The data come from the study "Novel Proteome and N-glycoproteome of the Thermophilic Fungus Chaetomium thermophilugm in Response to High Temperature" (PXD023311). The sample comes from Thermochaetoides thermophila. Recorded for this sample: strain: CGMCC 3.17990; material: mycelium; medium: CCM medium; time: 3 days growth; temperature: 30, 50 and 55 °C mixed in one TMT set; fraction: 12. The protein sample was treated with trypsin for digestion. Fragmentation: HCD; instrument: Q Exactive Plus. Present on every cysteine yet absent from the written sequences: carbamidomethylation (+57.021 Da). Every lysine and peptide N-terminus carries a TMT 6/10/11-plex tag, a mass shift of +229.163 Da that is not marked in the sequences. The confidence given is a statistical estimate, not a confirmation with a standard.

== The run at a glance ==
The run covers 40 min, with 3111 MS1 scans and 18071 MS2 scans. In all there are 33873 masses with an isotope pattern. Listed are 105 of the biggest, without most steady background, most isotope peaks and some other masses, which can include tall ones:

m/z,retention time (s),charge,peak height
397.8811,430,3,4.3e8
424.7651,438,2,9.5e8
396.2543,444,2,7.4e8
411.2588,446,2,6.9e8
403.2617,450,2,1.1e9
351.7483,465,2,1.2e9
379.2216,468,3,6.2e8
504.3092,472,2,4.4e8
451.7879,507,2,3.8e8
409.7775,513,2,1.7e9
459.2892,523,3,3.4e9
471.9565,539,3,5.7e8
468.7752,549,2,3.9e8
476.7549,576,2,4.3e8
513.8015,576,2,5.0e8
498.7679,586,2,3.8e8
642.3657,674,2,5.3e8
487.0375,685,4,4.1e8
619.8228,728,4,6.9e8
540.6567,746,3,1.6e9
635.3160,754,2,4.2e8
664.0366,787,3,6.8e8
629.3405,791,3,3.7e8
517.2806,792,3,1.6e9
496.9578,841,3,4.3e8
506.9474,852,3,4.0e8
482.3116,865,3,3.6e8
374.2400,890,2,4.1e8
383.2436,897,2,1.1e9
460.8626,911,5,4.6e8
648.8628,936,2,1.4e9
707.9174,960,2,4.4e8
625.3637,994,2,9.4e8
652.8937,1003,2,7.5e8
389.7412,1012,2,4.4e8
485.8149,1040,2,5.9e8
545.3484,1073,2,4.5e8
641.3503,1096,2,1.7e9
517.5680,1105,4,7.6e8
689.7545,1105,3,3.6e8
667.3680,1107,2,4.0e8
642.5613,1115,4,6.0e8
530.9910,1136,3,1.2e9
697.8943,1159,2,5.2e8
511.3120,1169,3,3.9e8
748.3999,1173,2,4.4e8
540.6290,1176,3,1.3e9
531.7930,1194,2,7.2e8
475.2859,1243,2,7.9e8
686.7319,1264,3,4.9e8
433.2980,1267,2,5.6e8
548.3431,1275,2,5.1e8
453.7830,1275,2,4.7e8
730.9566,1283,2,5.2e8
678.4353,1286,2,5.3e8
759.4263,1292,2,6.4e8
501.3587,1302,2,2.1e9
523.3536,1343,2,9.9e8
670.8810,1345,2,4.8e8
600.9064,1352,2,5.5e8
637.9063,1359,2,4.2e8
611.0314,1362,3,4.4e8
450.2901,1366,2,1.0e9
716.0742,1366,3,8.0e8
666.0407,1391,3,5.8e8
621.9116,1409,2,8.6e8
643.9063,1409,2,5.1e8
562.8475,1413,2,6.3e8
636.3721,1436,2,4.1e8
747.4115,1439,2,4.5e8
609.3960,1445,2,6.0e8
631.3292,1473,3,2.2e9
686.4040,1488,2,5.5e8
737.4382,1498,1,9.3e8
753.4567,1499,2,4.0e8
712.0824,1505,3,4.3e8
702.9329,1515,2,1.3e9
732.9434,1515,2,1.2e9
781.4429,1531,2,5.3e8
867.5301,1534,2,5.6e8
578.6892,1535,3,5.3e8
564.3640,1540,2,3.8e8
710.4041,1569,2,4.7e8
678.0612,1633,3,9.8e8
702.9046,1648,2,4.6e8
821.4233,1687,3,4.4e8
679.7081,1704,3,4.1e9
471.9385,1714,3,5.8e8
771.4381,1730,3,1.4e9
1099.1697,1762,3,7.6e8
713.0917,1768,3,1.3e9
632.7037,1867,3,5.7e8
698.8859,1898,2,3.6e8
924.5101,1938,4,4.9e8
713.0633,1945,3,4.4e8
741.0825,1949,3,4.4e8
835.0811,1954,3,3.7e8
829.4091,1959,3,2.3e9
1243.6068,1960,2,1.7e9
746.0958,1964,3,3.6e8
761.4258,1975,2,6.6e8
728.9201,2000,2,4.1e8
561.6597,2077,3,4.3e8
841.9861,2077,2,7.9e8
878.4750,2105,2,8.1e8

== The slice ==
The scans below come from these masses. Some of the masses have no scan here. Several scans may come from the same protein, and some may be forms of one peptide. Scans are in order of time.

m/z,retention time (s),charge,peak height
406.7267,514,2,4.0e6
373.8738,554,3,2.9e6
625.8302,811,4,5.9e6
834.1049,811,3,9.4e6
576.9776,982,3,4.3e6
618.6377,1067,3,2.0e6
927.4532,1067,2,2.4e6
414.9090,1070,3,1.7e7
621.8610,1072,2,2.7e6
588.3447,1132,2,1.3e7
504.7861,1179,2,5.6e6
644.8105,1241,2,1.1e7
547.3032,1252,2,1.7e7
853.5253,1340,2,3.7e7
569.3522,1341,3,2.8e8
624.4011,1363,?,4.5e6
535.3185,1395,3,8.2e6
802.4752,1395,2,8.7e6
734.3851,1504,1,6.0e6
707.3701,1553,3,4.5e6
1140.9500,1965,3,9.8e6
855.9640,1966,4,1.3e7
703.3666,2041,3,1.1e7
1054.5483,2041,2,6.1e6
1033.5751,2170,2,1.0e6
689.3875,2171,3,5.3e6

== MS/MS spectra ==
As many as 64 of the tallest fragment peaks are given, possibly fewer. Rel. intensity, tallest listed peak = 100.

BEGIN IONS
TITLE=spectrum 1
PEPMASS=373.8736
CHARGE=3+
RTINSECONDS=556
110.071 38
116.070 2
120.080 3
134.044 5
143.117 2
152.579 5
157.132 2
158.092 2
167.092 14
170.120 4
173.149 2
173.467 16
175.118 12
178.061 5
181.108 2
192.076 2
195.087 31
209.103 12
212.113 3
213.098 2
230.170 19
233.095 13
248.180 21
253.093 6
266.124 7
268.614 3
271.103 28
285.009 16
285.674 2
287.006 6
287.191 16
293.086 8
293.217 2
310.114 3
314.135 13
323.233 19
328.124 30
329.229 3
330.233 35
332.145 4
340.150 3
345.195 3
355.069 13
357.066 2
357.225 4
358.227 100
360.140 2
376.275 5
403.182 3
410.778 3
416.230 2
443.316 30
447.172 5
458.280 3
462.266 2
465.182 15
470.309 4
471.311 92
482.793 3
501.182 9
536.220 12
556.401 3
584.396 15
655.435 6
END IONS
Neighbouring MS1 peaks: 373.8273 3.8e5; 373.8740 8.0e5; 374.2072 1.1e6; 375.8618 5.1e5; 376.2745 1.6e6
Peak annotations:
y1 134.044
y2 271.103
y3 328.124
y4 465.182
y4^2 233.095
y5 536.220
y5^2 268.614
b1 287.191
b2 358.227
b3 471.311
b4 584.396
b5 655.435
y2-H2O 253.093
y3-H2O 310.114
y4-H2O 447.172
a2 330.233
a3 443.316
a4 556.401
internal HG-CO 167.092
internal AH-CO 181.108
internal HG 195.087
internal AH 209.103
internal AHG 266.124
internal HGH 332.145
internal AHGH 403.182
H immonium 110.071
tag ion 230.170
Plausible peptides:
1) GALIAHGHD (0.99)
Protein: aldehyde dehydrogenase (NAD(+)) (CTHT_0012800, G0S195, Chaetomium thermophilum)

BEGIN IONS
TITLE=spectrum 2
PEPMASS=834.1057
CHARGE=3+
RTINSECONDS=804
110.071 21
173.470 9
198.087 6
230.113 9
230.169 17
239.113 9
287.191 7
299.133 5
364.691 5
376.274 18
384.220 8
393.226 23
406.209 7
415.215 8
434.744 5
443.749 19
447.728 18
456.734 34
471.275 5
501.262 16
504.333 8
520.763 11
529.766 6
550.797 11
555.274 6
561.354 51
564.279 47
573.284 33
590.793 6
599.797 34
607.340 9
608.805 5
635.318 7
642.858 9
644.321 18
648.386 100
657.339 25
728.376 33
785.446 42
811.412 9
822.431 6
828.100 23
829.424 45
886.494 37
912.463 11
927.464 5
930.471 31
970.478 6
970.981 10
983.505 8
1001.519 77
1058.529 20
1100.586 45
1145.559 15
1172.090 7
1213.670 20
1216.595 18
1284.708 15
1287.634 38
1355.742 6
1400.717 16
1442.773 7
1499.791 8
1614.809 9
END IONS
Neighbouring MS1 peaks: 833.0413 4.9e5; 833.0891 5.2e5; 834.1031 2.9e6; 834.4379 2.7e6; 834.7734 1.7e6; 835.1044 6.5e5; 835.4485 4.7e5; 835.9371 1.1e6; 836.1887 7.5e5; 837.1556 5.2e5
Peak annotations:
y1 376.274
y2 504.333
y3 561.354
y4 648.386
y5 785.446
y5^2 393.226
y6 886.494
y6^2 443.749
y7 1001.519
y7^2 501.262
y8 1100.586
y8^2 550.797
y9 1213.670
y9^2 607.340
y10 1284.708
y10^2 642.858
y11 1355.742
y12 1442.773
b1 287.191
b3 471.275
b5 657.339
b6 728.376
b7 829.424
b8 930.471
b9 1058.529
b10 1145.559
b11 1216.595
b12 1287.634
b13 1400.717
b14 1499.791
b15 1614.809
b18^2 970.478
y5-H2O^2 384.220
y6-H2O^2 434.744
y7-H2O 983.505
b7-H2O 811.412
b8-H2O 912.463
prec-H2O^3 828.100
internal TQ 230.113
internal TH 239.113
H immonium 110.071
tag ion 230.169
b18^2+i 970.981
Plausible peptides:
1) GPSGEATTQSAALVDTHSGQK (0.99)
Protein: ER membrane protein complex subunit 1 (CTHT_0014680, G0S1S9, Chaetomium thermophilum)

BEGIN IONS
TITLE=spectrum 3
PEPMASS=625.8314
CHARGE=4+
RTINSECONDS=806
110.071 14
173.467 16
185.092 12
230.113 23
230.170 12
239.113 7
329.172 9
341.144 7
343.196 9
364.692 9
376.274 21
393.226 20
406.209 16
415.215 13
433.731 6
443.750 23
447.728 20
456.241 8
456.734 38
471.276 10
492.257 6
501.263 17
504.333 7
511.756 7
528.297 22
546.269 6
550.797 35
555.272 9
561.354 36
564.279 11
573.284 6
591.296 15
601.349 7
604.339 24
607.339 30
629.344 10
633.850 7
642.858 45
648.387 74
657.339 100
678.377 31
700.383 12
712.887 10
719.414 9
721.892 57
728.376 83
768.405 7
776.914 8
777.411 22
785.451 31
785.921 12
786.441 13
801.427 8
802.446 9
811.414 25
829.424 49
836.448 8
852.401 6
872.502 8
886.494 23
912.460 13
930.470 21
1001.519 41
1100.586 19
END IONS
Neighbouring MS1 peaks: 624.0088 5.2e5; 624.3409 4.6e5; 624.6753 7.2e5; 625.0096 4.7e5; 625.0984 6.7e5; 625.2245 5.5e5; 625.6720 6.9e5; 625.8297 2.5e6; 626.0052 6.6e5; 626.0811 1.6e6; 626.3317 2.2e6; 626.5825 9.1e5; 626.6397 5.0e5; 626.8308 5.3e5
The same neutral mass as scan 2, at another charge and at about the same time. Recurring here: scan 2's y6, y6^2, y7, y7^2, y8, y8^2, y9^2 and y10^2.
Peak annotations:
y1 376.274
y2 504.333
y3 561.354
y4 648.387
y5 785.451
y5^2 393.226
y6 886.494
y6^2 443.750
y7 1001.519
y7^2 501.263
y8 1100.586
y8^2 550.797
y9^2 607.339
y10^2 642.858
y11^2 678.377
y12^2 721.892
y13^2 785.921
y14^2 836.448
b3 471.276
b4 528.297
b5 657.339
b6 728.376
b7 829.424
b8 930.470
y7-H2O^2 492.257
y10-H2O^2 633.850
y12-H2O^2 712.887
y13-H2O^2 776.914
y13-NH3^2 777.411
b7-H2O 811.414
b8-H2O 912.460
a5 629.344
a6 700.383
a7 801.427
internal PS 185.092
internal TQ 230.113
internal TH 239.113
internal SAAL 343.196
H immonium 110.071
tag ion 230.170
Plausible peptides:
1) GPSGEATTQSAALVDTHSGQK (0.99)
Protein: ER membrane protein complex subunit 1 (CTHT_0014680, G0S1S9, Chaetomium thermophilum)

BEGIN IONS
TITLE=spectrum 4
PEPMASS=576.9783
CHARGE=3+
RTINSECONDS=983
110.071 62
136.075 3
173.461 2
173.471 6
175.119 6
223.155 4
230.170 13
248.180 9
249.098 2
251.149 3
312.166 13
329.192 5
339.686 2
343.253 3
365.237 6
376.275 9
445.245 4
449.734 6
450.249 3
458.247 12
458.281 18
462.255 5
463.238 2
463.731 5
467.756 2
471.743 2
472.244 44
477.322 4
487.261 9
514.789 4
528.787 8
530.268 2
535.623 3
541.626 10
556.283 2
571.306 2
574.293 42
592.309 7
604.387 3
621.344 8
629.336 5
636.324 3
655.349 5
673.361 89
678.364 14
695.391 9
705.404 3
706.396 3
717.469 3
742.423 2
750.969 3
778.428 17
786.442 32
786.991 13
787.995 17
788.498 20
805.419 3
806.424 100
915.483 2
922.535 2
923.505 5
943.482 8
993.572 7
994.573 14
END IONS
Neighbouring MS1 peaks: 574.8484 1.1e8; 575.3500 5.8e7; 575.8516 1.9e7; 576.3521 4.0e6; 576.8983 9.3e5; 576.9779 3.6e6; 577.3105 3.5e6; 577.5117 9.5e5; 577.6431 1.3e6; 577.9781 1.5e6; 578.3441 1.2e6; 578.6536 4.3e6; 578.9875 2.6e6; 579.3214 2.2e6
Peak annotations:
y1 175.119
y3 329.192
y5 487.261
y6 574.293
y7 673.361
y8 786.442
y9 923.505
y9^2 462.255
y12^2 636.324
b1 343.253
b2 458.281
b3 621.344
b4 678.364
b5 806.424
b6 943.482
b6^2 472.244
b7^2 528.787
y3-NH3 312.166
y6-H2O 556.283
y7-H2O 655.349
b6-H2O^2 463.238
b6-NH3^2 463.731
a5 778.428
a6 915.483
prec-NH3^3 571.306
internal HI-CO 223.155
internal HI 251.149
H immonium 110.071
Y immonium 136.075
tag ion 230.170
Plausible peptides:
1) LDYGQHIVSGTPGR (0.99)
Protein: RNA helicase (CTHT_0027620, G0S768, Chaetomium thermophilum)

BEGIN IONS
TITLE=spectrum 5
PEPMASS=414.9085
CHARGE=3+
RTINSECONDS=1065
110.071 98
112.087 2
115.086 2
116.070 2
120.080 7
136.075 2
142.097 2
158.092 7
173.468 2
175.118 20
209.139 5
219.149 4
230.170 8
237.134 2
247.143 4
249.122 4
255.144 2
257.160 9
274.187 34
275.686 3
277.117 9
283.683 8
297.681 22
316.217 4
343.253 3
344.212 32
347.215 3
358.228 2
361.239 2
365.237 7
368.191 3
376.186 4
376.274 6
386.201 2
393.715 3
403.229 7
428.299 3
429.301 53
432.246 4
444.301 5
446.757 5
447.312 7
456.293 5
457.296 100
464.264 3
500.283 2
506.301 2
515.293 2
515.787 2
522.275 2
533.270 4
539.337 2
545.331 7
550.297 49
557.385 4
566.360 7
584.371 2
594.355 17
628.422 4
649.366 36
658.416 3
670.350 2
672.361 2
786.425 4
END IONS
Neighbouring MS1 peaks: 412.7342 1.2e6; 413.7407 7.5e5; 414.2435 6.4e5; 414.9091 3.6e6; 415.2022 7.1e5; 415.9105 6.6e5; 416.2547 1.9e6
Peak annotations:
y1 175.118
y2 274.187
y3 403.229
y4 550.297
y5 649.366
y6 786.425
y6^2 393.715
b2 344.212
b3 457.296
b4 594.355
b4^2 297.681
b5^2 347.215
y1-NH3 158.092
y2-NH3 257.160
y3-NH3 386.201
y4-NH3 533.270
a2 316.217
a3 429.301
a4 566.360
internal HV-CO 209.139
internal VF-CO 219.149
internal HV 237.134
internal VF 247.143
internal FE-CO 249.122
internal FE 277.117
internal VFE 376.186
H immonium 110.071
R-NH3 immonium 112.087
F immonium 120.080
tag ion 230.170
Plausible peptides:
1) GGIHVFEVR (0.99)
Protein: Uncharacterized protein (CTHT_0044490, G0S944, Chaetomium thermophilum)

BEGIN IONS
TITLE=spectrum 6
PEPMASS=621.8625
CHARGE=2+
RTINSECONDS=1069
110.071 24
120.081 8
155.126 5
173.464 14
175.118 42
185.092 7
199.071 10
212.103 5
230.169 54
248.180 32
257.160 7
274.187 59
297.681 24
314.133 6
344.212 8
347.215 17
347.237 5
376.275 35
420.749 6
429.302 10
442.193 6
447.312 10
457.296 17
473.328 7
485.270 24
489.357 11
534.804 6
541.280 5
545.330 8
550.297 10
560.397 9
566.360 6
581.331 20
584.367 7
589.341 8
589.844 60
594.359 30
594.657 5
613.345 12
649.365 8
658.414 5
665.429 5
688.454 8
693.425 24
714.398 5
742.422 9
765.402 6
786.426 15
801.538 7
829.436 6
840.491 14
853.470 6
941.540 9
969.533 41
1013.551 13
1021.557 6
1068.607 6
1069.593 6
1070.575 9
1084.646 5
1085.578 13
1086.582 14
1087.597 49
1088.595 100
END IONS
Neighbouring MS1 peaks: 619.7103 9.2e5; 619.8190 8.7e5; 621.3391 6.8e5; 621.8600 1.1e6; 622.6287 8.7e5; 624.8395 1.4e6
Same neutral mass as scan 5, in a different charge state and at about the same time. Shared peaks include scan 5's b4, b4^2, b5^2, y1, y2, y4, y5 and y6.
Peak annotations:
y1 175.118
y2 274.187
y4 550.297
y5 649.365
y6 786.426
b2 344.212
b3 457.296
b4 594.359
b4^2 297.681
b5 693.425
b5^2 347.215
b6 840.491
b6^2 420.749
b7 969.533
b7^2 485.270
b8 1068.607
b8^2 534.804
y2-NH3 257.160
a3 429.302
a4 566.360
a5 665.429
a7 941.540
prec-NH3^2 613.345
H immonium 110.071
F immonium 120.081
tag ion 230.169
Plausible peptides:
1) GGIHVFEVR (0.99)
Protein: Uncharacterized protein (CTHT_0044490, G0S944, Chaetomium thermophilum)

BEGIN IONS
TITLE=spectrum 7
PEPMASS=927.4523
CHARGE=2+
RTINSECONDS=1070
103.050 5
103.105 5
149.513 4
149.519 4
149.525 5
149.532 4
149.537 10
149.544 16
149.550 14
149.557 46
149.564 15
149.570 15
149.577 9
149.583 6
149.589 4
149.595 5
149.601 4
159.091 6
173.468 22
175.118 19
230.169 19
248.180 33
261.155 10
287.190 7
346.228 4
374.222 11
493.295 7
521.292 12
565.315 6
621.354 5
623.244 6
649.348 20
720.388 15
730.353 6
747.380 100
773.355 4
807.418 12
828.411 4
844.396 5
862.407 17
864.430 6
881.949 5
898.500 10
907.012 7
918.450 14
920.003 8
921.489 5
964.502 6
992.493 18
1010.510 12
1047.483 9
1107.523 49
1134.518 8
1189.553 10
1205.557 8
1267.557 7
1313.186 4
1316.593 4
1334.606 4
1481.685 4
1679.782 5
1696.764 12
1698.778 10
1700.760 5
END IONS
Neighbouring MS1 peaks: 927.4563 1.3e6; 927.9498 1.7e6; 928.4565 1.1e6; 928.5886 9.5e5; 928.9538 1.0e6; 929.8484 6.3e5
Peak annotations:
y1 175.118
y6 747.380
y7 862.407
y9 1047.483
y10 1134.518
y11 1205.557
b1 287.190
b2 374.222
b3 521.292
b4 649.348
b5 720.388
b6 807.418
b7 864.430
b8 992.493
b9 1107.523
b10 1267.557
b14 1679.782
y6-NH3 730.353
y7-H2O 844.396
y12-NH3 1316.593
a2 346.228
a3 493.295
a4 621.354
a8 964.502
prec-H2O^2 918.450
tag ion 230.169
Plausible peptides:
1) GSFQASGQN(deam)CIGIER (0.99)
Protein: aldehyde dehydrogenase (NAD(+)) (CTHT_0012800, G0S195, Chaetomium thermophilum)

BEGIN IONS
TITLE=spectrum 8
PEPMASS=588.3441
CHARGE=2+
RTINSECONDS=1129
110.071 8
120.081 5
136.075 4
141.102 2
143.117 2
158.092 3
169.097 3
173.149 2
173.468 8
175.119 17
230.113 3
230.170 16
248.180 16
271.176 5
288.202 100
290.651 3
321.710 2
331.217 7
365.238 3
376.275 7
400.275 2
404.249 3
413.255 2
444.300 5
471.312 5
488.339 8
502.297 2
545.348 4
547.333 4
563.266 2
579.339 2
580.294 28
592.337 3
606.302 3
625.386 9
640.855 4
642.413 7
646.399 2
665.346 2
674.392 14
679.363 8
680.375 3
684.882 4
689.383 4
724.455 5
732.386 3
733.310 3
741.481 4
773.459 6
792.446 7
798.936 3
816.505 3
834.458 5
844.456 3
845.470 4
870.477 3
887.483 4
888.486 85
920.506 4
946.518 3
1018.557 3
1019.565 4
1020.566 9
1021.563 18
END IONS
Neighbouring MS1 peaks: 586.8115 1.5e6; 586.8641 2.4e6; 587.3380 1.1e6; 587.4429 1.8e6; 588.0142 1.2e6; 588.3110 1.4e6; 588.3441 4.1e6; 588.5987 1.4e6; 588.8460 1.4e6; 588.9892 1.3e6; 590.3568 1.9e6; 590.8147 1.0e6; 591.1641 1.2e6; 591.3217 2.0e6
Peak annotations:
y1 175.119
y2 288.202
y4 502.297
y6 732.386
y7 845.470
b1 331.217
b2 444.300
b3 545.348
b4 674.392
b5 773.459
b6 888.486
y1-NH3 158.092
y2-NH3 271.176
b6-H2O 870.477
a4 646.399
prec-H2O^2 579.339
tag ion 230.170
Plausible peptides:
1) TLTEVDIR (0.99)
Protein: GST C-terminal domain-containing protein (CTHT_0030670, G0S446, Chaetomium thermophilum)

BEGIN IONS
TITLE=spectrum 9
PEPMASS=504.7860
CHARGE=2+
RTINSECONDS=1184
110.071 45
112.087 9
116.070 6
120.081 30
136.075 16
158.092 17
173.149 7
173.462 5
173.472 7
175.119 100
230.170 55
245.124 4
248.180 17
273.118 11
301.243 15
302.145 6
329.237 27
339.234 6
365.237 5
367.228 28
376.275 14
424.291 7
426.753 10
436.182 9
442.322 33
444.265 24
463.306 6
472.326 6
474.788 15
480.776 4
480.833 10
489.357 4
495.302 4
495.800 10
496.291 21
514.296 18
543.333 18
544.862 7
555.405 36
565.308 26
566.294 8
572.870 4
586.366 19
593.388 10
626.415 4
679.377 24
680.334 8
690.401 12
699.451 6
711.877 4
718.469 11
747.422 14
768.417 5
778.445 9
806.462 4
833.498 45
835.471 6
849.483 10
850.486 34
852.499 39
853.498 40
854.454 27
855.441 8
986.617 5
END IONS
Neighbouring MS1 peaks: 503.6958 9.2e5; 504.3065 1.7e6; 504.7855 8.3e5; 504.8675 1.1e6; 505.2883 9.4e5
Peak annotations:
y1 175.119
y5 565.308
y6 680.334
b1 329.237
b2 444.265
b3 543.333
b4 690.401
b5 747.422
y1-NH3 158.092
y2-NH3 245.124
y3-NH3 302.145
a1 301.243
R-NH3 immonium 112.087
F immonium 120.081
tag ion 230.170
Plausible peptides:
1) VDVFGSR (0.99)
Protein: ER membrane protein complex subunit 1 (CTHT_0014680, G0S1S9, Chaetomium thermophilum)

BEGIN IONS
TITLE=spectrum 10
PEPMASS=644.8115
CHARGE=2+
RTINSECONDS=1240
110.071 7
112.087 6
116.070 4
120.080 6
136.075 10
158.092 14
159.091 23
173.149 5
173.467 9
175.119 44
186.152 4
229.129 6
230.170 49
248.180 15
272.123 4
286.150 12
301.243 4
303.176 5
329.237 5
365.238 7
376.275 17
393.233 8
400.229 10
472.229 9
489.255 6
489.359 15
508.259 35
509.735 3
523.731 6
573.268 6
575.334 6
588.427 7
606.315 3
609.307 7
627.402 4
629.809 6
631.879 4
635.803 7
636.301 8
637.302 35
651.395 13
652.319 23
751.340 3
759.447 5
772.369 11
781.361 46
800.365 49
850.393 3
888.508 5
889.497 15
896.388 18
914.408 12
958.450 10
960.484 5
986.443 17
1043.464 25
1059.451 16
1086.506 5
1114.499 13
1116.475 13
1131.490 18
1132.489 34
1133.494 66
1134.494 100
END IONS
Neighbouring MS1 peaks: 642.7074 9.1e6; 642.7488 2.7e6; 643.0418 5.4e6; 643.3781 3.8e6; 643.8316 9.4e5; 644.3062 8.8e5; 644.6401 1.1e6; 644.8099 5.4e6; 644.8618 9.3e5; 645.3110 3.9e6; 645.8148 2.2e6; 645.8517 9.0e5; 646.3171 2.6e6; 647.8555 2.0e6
Peak annotations:
y1 175.119
y3 303.176
y4 489.255
y5 652.319
y6 781.361
y7 896.388
b1 393.233
b2 508.259
b3 637.302
b4 800.365
b5 986.443
b6 1043.464
b7 1114.499
y1-NH3 158.092
y2-NH3 229.129
y3-NH3 286.150
y4-NH3 472.229
a1 365.238
a3 609.307
a4 772.369
a5 958.450
a7 1086.506
prec-H2O^2 635.803
prec-NH3^2 636.301
R-NH3 immonium 112.087
Y immonium 136.075
W immonium 159.091
tag ion 230.170
Plausible peptides:
1) YDEYWGAR (0.99)
Protein: Amino acid permease/ SLC12A domain-containing protein (CTHT_0001790, G0RZ58, Chaetomium thermophilum)

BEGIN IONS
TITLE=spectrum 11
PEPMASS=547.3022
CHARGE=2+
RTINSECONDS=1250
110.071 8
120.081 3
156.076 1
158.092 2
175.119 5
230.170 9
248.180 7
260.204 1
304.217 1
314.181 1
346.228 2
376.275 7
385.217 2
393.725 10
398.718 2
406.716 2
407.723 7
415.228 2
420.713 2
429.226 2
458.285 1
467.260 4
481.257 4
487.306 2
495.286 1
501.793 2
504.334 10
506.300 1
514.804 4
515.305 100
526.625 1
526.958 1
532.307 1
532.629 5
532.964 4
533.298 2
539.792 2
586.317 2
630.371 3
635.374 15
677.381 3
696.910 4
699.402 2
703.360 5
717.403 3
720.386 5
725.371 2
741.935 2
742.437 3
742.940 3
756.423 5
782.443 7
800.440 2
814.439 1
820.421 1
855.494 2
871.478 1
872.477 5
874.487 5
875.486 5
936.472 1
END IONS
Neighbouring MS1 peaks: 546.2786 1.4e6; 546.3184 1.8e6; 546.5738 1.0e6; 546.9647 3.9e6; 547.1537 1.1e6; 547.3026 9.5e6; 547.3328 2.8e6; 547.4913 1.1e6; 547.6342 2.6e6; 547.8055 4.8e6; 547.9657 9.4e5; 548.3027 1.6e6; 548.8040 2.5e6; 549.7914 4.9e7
Peak annotations:
y1 175.119
y5 630.371
y6 717.403
b5 820.421
y1-NH3 158.092
y3-NH3 314.181
y6-H2O 699.402
b3-CH4SO 586.317
b5-CH4SO 756.423
b6-CH4SO 855.494
prec-CH4SO^2 515.305
tag ion 230.170
Plausible peptides:
1) M(ox)SWLGVR (0.80)
Protein: aldehyde dehydrogenase (NAD(+)) (CTHT_0012800, G0S195, Chaetomium thermophilum), if the peptide is right

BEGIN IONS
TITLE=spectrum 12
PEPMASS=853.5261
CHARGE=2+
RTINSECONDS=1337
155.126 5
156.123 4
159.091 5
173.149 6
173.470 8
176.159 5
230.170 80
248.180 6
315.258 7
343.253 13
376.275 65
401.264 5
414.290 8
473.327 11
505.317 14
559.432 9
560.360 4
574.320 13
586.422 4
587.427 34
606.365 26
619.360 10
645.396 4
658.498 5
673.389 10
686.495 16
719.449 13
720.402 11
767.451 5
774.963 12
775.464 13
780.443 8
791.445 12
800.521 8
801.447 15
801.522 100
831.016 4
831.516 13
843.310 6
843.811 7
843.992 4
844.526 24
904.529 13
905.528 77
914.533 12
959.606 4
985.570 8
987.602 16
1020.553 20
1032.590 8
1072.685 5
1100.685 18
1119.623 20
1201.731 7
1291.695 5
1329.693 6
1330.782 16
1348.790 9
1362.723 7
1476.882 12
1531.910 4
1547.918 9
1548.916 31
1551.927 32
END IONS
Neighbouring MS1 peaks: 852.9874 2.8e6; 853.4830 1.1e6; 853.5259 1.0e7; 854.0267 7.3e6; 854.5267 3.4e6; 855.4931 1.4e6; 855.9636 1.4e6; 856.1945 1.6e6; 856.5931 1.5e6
Peak annotations:
y1 376.275
y2 505.317
y3 606.365
y4 719.449
y5 905.528
y6 1020.553
y7 1119.623
b1 587.427
b2 686.495
b3 801.522
b4 987.602
b5 1100.685
b6 1201.731
b7 1330.782
a1 559.432
a2 658.498
a4 959.606
a5 1072.685
prec-H2O^2 844.526
W immonium 159.091
tag ion 230.170
Plausible peptides:
1) KVDWLTEK (0.99)
Protein: RNA helicase (CTHT_0027620, G0S768, Chaetomium thermophilum)

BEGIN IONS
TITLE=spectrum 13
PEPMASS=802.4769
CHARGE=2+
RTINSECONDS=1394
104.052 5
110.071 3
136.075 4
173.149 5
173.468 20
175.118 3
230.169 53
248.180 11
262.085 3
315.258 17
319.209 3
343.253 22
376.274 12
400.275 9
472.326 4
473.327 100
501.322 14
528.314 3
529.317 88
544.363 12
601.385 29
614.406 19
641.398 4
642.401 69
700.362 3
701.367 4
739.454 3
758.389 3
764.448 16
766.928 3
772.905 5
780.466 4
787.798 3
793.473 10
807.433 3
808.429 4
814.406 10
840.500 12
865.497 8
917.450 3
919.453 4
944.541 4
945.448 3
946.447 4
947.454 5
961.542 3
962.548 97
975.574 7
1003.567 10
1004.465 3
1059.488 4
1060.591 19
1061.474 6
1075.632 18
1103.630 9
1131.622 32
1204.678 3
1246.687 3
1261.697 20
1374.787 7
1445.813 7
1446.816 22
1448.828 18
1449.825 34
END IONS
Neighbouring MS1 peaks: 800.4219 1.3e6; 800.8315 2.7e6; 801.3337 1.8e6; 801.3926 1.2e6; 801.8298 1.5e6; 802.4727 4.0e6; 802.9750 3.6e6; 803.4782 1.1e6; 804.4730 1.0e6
Peak annotations:
y1 376.274
y2 473.327
y3 544.363
y4 601.385
y5 764.448
y6 865.497
y7 962.548
y8 1075.632
y9 1204.678
y10 1261.697
b1 343.253
b2 400.275
b3 529.317
b4 642.401
b5 739.454
b6 840.500
b7 1003.567
b8 1060.591
b9 1131.622
y7-H2O 944.541
a1 315.258
a3 501.322
a4 614.406
a7 975.574
a9 1103.630
prec-H2O^2 793.473
Y immonium 136.075
tag ion 230.169
Plausible peptides:
1) IGELPTYGAPK (0.99)
Protein: ER membrane protein complex subunit 1 (CTHT_0014680, G0S1S9, Chaetomium thermophilum)

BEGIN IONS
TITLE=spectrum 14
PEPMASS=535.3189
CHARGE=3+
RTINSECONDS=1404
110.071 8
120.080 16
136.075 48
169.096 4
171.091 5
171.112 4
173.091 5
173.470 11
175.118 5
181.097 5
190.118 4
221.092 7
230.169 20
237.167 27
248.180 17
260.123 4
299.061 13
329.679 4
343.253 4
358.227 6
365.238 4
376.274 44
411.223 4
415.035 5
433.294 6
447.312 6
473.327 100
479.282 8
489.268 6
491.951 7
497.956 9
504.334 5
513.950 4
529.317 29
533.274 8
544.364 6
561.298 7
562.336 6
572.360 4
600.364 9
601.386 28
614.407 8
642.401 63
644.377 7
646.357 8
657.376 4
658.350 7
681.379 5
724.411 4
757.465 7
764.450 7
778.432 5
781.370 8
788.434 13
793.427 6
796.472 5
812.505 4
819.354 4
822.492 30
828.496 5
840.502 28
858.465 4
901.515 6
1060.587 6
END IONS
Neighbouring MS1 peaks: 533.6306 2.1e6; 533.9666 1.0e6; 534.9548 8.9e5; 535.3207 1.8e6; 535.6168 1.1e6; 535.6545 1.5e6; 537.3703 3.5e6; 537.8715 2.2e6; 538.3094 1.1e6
Same neutral mass as scan 13, at another charge and at about the same time. Shared peaks include that scan's b4, b6, b8, y1, y2, y3, y4 and y5.
Peak annotations:
y1 376.274
y2 473.327
y2^2 237.167
y3 544.364
y4 601.386
y5 764.450
b1 343.253
b3 529.317
b4 642.401
b6 840.502
b8 1060.587
b6-H2O 822.492
a4 614.407
a6 812.505
internal AP 169.096
internal YG 221.092
Y immonium 136.075
tag ion 230.169
Plausible peptides:
1) IGELPTYGAPK (0.99)
Protein: ER membrane protein complex subunit 1 (CTHT_0014680, G0S1S9, Chaetomium thermophilum)

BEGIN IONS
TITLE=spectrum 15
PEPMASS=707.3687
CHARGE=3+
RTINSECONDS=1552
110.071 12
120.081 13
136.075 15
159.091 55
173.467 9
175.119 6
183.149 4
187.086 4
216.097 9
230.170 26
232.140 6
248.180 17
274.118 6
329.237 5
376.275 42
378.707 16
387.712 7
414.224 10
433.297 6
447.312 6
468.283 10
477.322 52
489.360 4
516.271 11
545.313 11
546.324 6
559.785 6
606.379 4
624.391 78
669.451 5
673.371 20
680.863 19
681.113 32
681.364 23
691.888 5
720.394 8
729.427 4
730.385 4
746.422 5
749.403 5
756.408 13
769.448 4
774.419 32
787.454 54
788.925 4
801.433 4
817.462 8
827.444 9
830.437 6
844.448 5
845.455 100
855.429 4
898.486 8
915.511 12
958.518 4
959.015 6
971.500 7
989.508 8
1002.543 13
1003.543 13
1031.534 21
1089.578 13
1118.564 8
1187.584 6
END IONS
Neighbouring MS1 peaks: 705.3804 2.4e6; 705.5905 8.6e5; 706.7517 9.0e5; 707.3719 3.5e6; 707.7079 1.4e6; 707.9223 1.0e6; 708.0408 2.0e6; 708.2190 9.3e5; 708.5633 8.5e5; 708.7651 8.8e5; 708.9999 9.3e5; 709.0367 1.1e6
Peak annotations:
y1 376.275
y2 477.322
y3 624.391
y4 787.454
y5 915.511
y6 1002.543
y7 1089.578
b1 329.237
b3 545.313
b4 673.371
b5 774.419
b6 845.455
b7 1031.534
b8 1118.564
y3-H2O 606.379
y4-H2O 769.448
y5-NH3 898.486
b5-H2O 756.408
b6-H2O 827.444
b9-H2O 1187.584
a5 746.422
a6 817.462
a7 1003.543
internal SQ 216.097
internal WS 274.118
F immonium 120.081
Y immonium 136.075
W immonium 159.091
tag ion 230.170
Plausible peptides:
1) VSEQTAWSSQYFTK (0.99)
Protein: aldehyde dehydrogenase (NAD(+)) (CTHT_0012800, G0S195, Chaetomium thermophilum)

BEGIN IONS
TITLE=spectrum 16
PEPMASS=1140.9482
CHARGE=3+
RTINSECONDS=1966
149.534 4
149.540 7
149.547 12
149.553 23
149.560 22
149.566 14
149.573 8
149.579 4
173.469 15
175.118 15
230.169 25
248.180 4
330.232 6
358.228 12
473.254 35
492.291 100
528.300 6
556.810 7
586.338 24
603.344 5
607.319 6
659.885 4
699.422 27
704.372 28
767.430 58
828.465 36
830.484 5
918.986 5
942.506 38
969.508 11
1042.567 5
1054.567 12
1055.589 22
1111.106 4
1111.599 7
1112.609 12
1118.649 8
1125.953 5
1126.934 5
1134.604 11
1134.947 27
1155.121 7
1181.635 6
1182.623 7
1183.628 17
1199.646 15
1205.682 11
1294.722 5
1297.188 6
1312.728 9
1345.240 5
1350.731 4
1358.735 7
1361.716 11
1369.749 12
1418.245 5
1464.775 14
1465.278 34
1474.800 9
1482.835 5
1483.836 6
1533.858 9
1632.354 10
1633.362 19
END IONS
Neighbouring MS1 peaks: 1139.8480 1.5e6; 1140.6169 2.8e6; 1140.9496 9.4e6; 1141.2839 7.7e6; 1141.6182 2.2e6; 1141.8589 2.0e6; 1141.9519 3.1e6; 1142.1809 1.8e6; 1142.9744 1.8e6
Peak annotations:
y1 175.118
y4 492.291
y5 607.319
y6 704.372
y8 1118.649
y9 1205.682
y9^2 603.344
y10^2 659.885
y13 1533.858
y13^2 767.430
y16^2 918.986
y17^2 969.508
y19^2 1054.567
y20^2 1111.106
b1 358.228
b2 473.254
b3 586.338
b4 699.422
b5 828.465
b6 942.506
b7 1055.589
b8 1112.609
b9 1199.646
b10 1312.728
b11 1369.749
b12 1482.835
b23^2 1358.735
b25^2 1464.775
b9-H2O 1181.635
b9-NH3 1182.623
b10-H2O 1294.722
a1 330.232
prec-H2O^3 1134.604
prec-NH3^3 1134.947
tag ion 230.169
y20^2+i 1111.599
b9-NH3+i 1183.628
b25^2+i 1465.278
b12+i 1483.836
Plausible peptides:
1) QDLLENLGSLGITSTDGGTISGKPN(deam)GFLR with an M+1 precursor (0.90)
Protein: ER membrane protein complex subunit 1 (CTHT_0014680, G0S1S9, Chaetomium thermophilum)

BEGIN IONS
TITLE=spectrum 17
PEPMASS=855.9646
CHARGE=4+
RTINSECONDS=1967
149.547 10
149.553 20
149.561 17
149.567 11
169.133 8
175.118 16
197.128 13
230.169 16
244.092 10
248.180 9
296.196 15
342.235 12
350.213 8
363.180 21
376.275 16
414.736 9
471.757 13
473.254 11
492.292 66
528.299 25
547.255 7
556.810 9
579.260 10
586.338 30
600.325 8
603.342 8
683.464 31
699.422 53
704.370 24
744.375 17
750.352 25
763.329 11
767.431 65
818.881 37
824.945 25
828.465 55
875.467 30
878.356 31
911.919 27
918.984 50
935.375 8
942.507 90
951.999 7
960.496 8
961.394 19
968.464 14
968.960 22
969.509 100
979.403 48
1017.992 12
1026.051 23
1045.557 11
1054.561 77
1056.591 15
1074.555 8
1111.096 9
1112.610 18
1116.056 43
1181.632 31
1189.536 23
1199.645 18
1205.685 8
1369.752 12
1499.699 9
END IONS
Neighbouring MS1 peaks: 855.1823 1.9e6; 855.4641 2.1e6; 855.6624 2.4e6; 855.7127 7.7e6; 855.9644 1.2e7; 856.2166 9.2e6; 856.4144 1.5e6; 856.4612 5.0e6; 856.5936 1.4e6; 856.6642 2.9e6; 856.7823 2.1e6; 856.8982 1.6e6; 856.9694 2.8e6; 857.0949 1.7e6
Peak annotations:
y1 175.118
y4 492.292
y6 704.370
y9 1205.685
y9^2 603.342
y13^2 767.431
y14^2 824.945
y15^2 875.467
y16^2 918.984
y17^2 969.509
y18^2 1026.051
y19^2 1054.561
y20^2 1111.096
b2 473.254
b3 586.338
b4 699.422
b5 828.465
b6 942.507
b8 1112.610
b9 1199.645
b11 1369.752
y17-H2O^2 960.496
y19-H2O^2 1045.557
b9-H2O 1181.632
internal EN 244.092
tag ion 230.169
Plausible peptides:
1) QDLLENLGSLGITSTDGGTISGKPN(deam)GFLR with an M+1 precursor (0.90)
Protein: ER membrane protein complex subunit 1 (CTHT_0014680, G0S1S9, Chaetomium thermophilum)

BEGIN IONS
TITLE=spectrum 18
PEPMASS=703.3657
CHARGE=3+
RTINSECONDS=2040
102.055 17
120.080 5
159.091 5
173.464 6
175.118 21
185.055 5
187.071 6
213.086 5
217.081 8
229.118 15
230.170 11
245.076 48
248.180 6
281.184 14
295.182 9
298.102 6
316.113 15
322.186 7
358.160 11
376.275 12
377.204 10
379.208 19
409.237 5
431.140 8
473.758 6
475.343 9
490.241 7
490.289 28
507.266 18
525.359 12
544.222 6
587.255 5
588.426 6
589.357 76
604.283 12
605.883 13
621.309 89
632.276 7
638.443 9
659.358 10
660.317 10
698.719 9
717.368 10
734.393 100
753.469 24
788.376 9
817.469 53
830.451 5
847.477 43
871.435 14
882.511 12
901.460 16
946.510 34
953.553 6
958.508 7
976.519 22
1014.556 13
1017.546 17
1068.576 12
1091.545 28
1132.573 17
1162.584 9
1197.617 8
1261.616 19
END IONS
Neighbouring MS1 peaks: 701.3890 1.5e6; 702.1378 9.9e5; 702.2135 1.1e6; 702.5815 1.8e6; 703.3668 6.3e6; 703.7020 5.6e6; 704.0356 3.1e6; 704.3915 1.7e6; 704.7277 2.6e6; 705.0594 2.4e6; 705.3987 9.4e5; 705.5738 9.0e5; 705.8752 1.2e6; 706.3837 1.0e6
Peak annotations:
y1 175.118
y2 322.186
y3 379.208
y4 507.266
y5 621.309
y6 734.393
y7 847.477
y8 976.519
y9 1091.545
y10 1162.584
b1 377.204
b2 490.289
b3 589.357
b5 817.469
b6 946.510
b7 1017.546
b8 1132.573
b9 1261.616
y4-NH3 490.241
y5-NH3 604.283
y6-NH3 717.368
y7-NH3 830.451
y8-H2O 958.508
b3-CH4SO 525.359
b4-CH4SO 638.443
b5-CH4SO 753.469
b6-CH4SO 882.511
b7-CH4SO 953.553
b8-CH4SO 1068.576
b9-CH4SO 1197.617
internal AD 187.071
internal DE-CO 217.081
internal LD 229.118
internal DE 245.076
internal DEA-H2O 298.102
internal DEA 316.113
internal LDE 358.160
internal DEAD 431.140
E immonium 102.055
F immonium 120.080
tag ion 230.170
Plausible peptides:
1) M(ox)LVLDEADELLNQGFR (0.99)
Protein: RNA helicase (CTHT_0027620, G0S768, Chaetomium thermophilum)

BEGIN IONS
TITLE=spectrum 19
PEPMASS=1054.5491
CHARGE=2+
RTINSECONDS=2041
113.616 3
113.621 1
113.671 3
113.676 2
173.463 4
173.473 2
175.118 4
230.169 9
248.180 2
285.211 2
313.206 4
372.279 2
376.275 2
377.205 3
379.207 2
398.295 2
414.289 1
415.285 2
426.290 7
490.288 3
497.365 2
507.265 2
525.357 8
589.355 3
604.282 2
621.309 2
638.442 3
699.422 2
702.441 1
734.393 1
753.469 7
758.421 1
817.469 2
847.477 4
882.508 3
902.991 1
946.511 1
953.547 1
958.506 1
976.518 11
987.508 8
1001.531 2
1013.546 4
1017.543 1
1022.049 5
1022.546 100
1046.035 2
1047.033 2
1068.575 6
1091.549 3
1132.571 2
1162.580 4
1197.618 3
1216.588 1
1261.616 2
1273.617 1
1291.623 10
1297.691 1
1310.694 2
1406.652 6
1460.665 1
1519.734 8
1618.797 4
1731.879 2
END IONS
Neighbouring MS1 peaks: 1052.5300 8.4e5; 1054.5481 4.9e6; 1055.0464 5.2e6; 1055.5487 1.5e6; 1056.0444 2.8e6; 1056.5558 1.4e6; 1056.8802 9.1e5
The same neutral mass as scan 18, at another charge and at about the same time. Recurring here: scan 18's y3, y4, y5, y6, y7, y8, y9 and y10.
Peak annotations:
y1 175.118
y3 379.207
y4 507.265
y5 621.309
y6 734.393
y7 847.477
y8 976.518
y9 1091.549
y10 1162.580
y11 1291.623
y12 1406.652
y13 1519.734
y14 1618.797
y15 1731.879
b1 377.205
b2 490.288
b3 589.355
b4 702.441
b5 817.469
b6 946.511
b7 1017.543
b8 1132.571
b9 1261.616
y5-NH3 604.282
y8-H2O 958.506
y11-H2O 1273.617
b2-CH4SO 426.290
b3-CH4SO 525.357
b4-CH4SO 638.442
b5-CH4SO 753.469
b6-CH4SO 882.508
b7-CH4SO 953.547
b8-CH4SO 1068.575
b9-CH4SO 1197.618
b10-CH4SO 1310.694
prec-CH4SO^2 1022.546
prec-NH3^2 1046.035
tag ion 230.169
Plausible peptides:
1) M(ox)LVLDEADELLNQGFR (0.99)
Protein: RNA helicase (CTHT_0027620, G0S768, Chaetomium thermophilum)

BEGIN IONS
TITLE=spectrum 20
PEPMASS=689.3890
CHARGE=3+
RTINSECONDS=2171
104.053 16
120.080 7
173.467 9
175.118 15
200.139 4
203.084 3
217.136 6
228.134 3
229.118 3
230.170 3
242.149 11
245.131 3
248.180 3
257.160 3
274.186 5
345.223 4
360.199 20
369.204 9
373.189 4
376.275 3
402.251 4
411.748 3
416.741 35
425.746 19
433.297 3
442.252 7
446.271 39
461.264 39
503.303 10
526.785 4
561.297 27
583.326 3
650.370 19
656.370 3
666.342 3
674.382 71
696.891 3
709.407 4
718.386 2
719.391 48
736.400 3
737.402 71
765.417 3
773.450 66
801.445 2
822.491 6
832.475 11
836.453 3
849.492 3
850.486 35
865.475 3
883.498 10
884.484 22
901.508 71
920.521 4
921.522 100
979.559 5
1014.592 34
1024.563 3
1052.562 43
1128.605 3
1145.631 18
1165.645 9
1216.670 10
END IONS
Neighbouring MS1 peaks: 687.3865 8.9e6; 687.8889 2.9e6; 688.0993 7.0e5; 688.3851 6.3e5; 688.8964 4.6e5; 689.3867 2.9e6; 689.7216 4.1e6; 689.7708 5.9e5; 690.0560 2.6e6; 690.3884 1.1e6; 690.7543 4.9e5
Peak annotations:
y1 175.118
y2 274.186
y3 345.223
y4 446.271
y5 561.297
y6 674.382
y7 773.450
y8 901.508
y9 1014.592
y10 1145.631
y11 1216.670
b2 402.251
b3 503.303
b4 650.370
b5 737.402
b6 850.486
b7 921.522
b8 1052.562
b9 1165.645
y2-NH3 257.160
y6-H2O 656.370
y8-H2O 883.498
y8-NH3 884.484
y8-H2O^2 442.252
y10-NH3 1128.605
b5-H2O 719.391
b6-H2O 832.475
a5 709.407
a6 822.491
a8 1024.563
internal QV-CO 200.139
internal AM 203.084
internal ML-CO 217.136
internal QV 228.134
internal ID 229.118
internal LQ 242.149
internal ML 245.131
internal MLQ 373.189
M immonium 104.053
F immonium 120.080
tag ion 230.170
Plausible peptides:
1) TATFSIAMLQVIDTAVR (0.99)
Protein: RNA helicase (CTHT_0027620, G0S768, Chaetomium thermophilum)

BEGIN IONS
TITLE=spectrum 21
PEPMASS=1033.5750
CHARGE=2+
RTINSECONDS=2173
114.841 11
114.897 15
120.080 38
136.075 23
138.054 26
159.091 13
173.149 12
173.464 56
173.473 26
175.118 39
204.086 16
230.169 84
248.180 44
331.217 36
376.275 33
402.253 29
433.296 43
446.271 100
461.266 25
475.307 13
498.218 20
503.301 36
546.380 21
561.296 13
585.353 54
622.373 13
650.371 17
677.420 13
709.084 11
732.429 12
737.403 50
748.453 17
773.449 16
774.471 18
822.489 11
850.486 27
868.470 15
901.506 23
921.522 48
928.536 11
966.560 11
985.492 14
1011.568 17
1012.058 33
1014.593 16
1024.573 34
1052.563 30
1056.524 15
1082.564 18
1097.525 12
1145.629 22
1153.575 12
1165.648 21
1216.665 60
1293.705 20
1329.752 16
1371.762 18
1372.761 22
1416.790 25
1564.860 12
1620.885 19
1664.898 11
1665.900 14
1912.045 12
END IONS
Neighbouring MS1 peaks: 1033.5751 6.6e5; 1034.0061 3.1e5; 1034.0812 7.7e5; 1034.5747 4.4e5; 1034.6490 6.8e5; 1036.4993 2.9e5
The same neutral mass as scan 20, at another charge and at about the same time. Recurring here: scan 20's y1, y4, y5, y7, y8, y9, y10 and y11.
Peak annotations:
y1 175.118
y4 446.271
y5 561.296
y7 773.449
y8 901.506
y9 1014.593
y10 1145.629
y11 1216.665
y12 1329.752
y13 1416.790
y15 1664.898
y16^2 868.470
b1 331.217
b2 402.253
b3 503.301
b4 650.371
b5 737.403
b6 850.486
b7 921.522
b8 1052.563
b9 1165.648
b10 1293.705
b13 1620.885
a3 475.307
a4 622.373
a6 822.489
prec-H2O^2 1024.573
F immonium 120.080
tag ion 230.169
y15+i 1665.900
Plausible peptides:
1) TATFSIAMLQVIDTAVR (0.99)
Protein: RNA helicase (CTHT_0027620, G0S768, Chaetomium thermophilum)

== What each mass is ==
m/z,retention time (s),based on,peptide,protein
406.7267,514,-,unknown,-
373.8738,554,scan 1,GALIAHGHD,aldehyde dehydrogenase (NAD(+)) (G0S195)
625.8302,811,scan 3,GPSGEATTQSAALVDTHSGQK,ER membrane protein complex subunit 1 (G0S1S9)
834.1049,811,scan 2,GPSGEATTQSAALVDTHSGQK,ER membrane protein complex subunit 1 (G0S1S9)
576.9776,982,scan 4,LDYGQHIVSGTPGR,RNA helicase (G0S768)
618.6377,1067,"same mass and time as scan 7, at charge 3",GSFQASGQN(deam)CIGIER,aldehyde dehydrogenase (NAD(+)) (G0S195)
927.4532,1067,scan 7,GSFQASGQN(deam)CIGIER,aldehyde dehydrogenase (NAD(+)) (G0S195)
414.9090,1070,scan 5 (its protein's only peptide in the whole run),GGIHVFEVR,Uncharacterized protein (G0S944) (rests on one peptide)
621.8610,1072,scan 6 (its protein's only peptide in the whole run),GGIHVFEVR,Uncharacterized protein (G0S944) (rests on one peptide)
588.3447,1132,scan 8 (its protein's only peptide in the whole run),TLTEVDIR,GST C-terminal domain-containing protein (G0S446) (rests on one peptide)
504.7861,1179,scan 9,VDVFGSR,ER membrane protein complex subunit 1 (G0S1S9)
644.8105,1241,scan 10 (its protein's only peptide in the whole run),YDEYWGAR,Amino acid permease/ SLC12A domain-containing protein (G0RZ58) (rests on one peptide)
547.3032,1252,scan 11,M(ox)SWLGVR (uncertain),"aldehyde dehydrogenase (NAD(+)) (G0S195), if the peptide is right"
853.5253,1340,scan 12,KVDWLTEK,RNA helicase (G0S768)
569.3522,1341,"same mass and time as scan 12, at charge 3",KVDWLTEK,RNA helicase (G0S768)
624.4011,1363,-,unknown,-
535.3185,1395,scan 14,IGELPTYGAPK,ER membrane protein complex subunit 1 (G0S1S9)
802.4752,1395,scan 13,IGELPTYGAPK,ER membrane protein complex subunit 1 (G0S1S9)
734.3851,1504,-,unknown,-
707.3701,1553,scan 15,VSEQTAWSSQYFTK,aldehyde dehydrogenase (NAD(+)) (G0S195)
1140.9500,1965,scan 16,QDLLENLGSLGITSTDGGTISGKPN(deam)GFLR with an M+1 precursor,ER membrane protein complex subunit 1 (G0S1S9)
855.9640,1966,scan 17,QDLLENLGSLGITSTDGGTISGKPN(deam)GFLR with an M+1 precursor,ER membrane protein complex subunit 1 (G0S1S9)
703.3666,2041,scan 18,M(ox)LVLDEADELLNQGFR,RNA helicase (G0S768)
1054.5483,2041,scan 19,M(ox)LVLDEADELLNQGFR,RNA helicase (G0S768)
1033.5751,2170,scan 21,TATFSIAMLQVIDTAVR,RNA helicase (G0S768)
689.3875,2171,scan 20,TATFSIAMLQVIDTAVR,RNA helicase (G0S768)

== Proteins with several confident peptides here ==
- Scans 1, 7 and 15: 3 peptides of aldehyde dehydrogenase (NAD(+)) (CTHT_0012800, G0S195, Chaetomium thermophilum). These scans cover residues 243-256, 260-268 and 348-362 of its 608 residues. Scan 11 may belong here too.
- Scans 2, 3, 9, 13, 14, 16 and 17: 4 peptides of ER membrane protein complex subunit 1 (CTHT_0014680, G0S1S9, Chaetomium thermophilum). These scans cover residues 632-660, 1153-1173, 1183-1193 and 1511-1517 of its 1567 residues.
- Scans 4, 12, 18, 19, 20 and 21: 4 peptides of RNA helicase (CTHT_0027620, G0S768, Chaetomium thermophilum). These scans cover residues 77-93, 141-154, 171-186 and 277-284 of its 400 residues.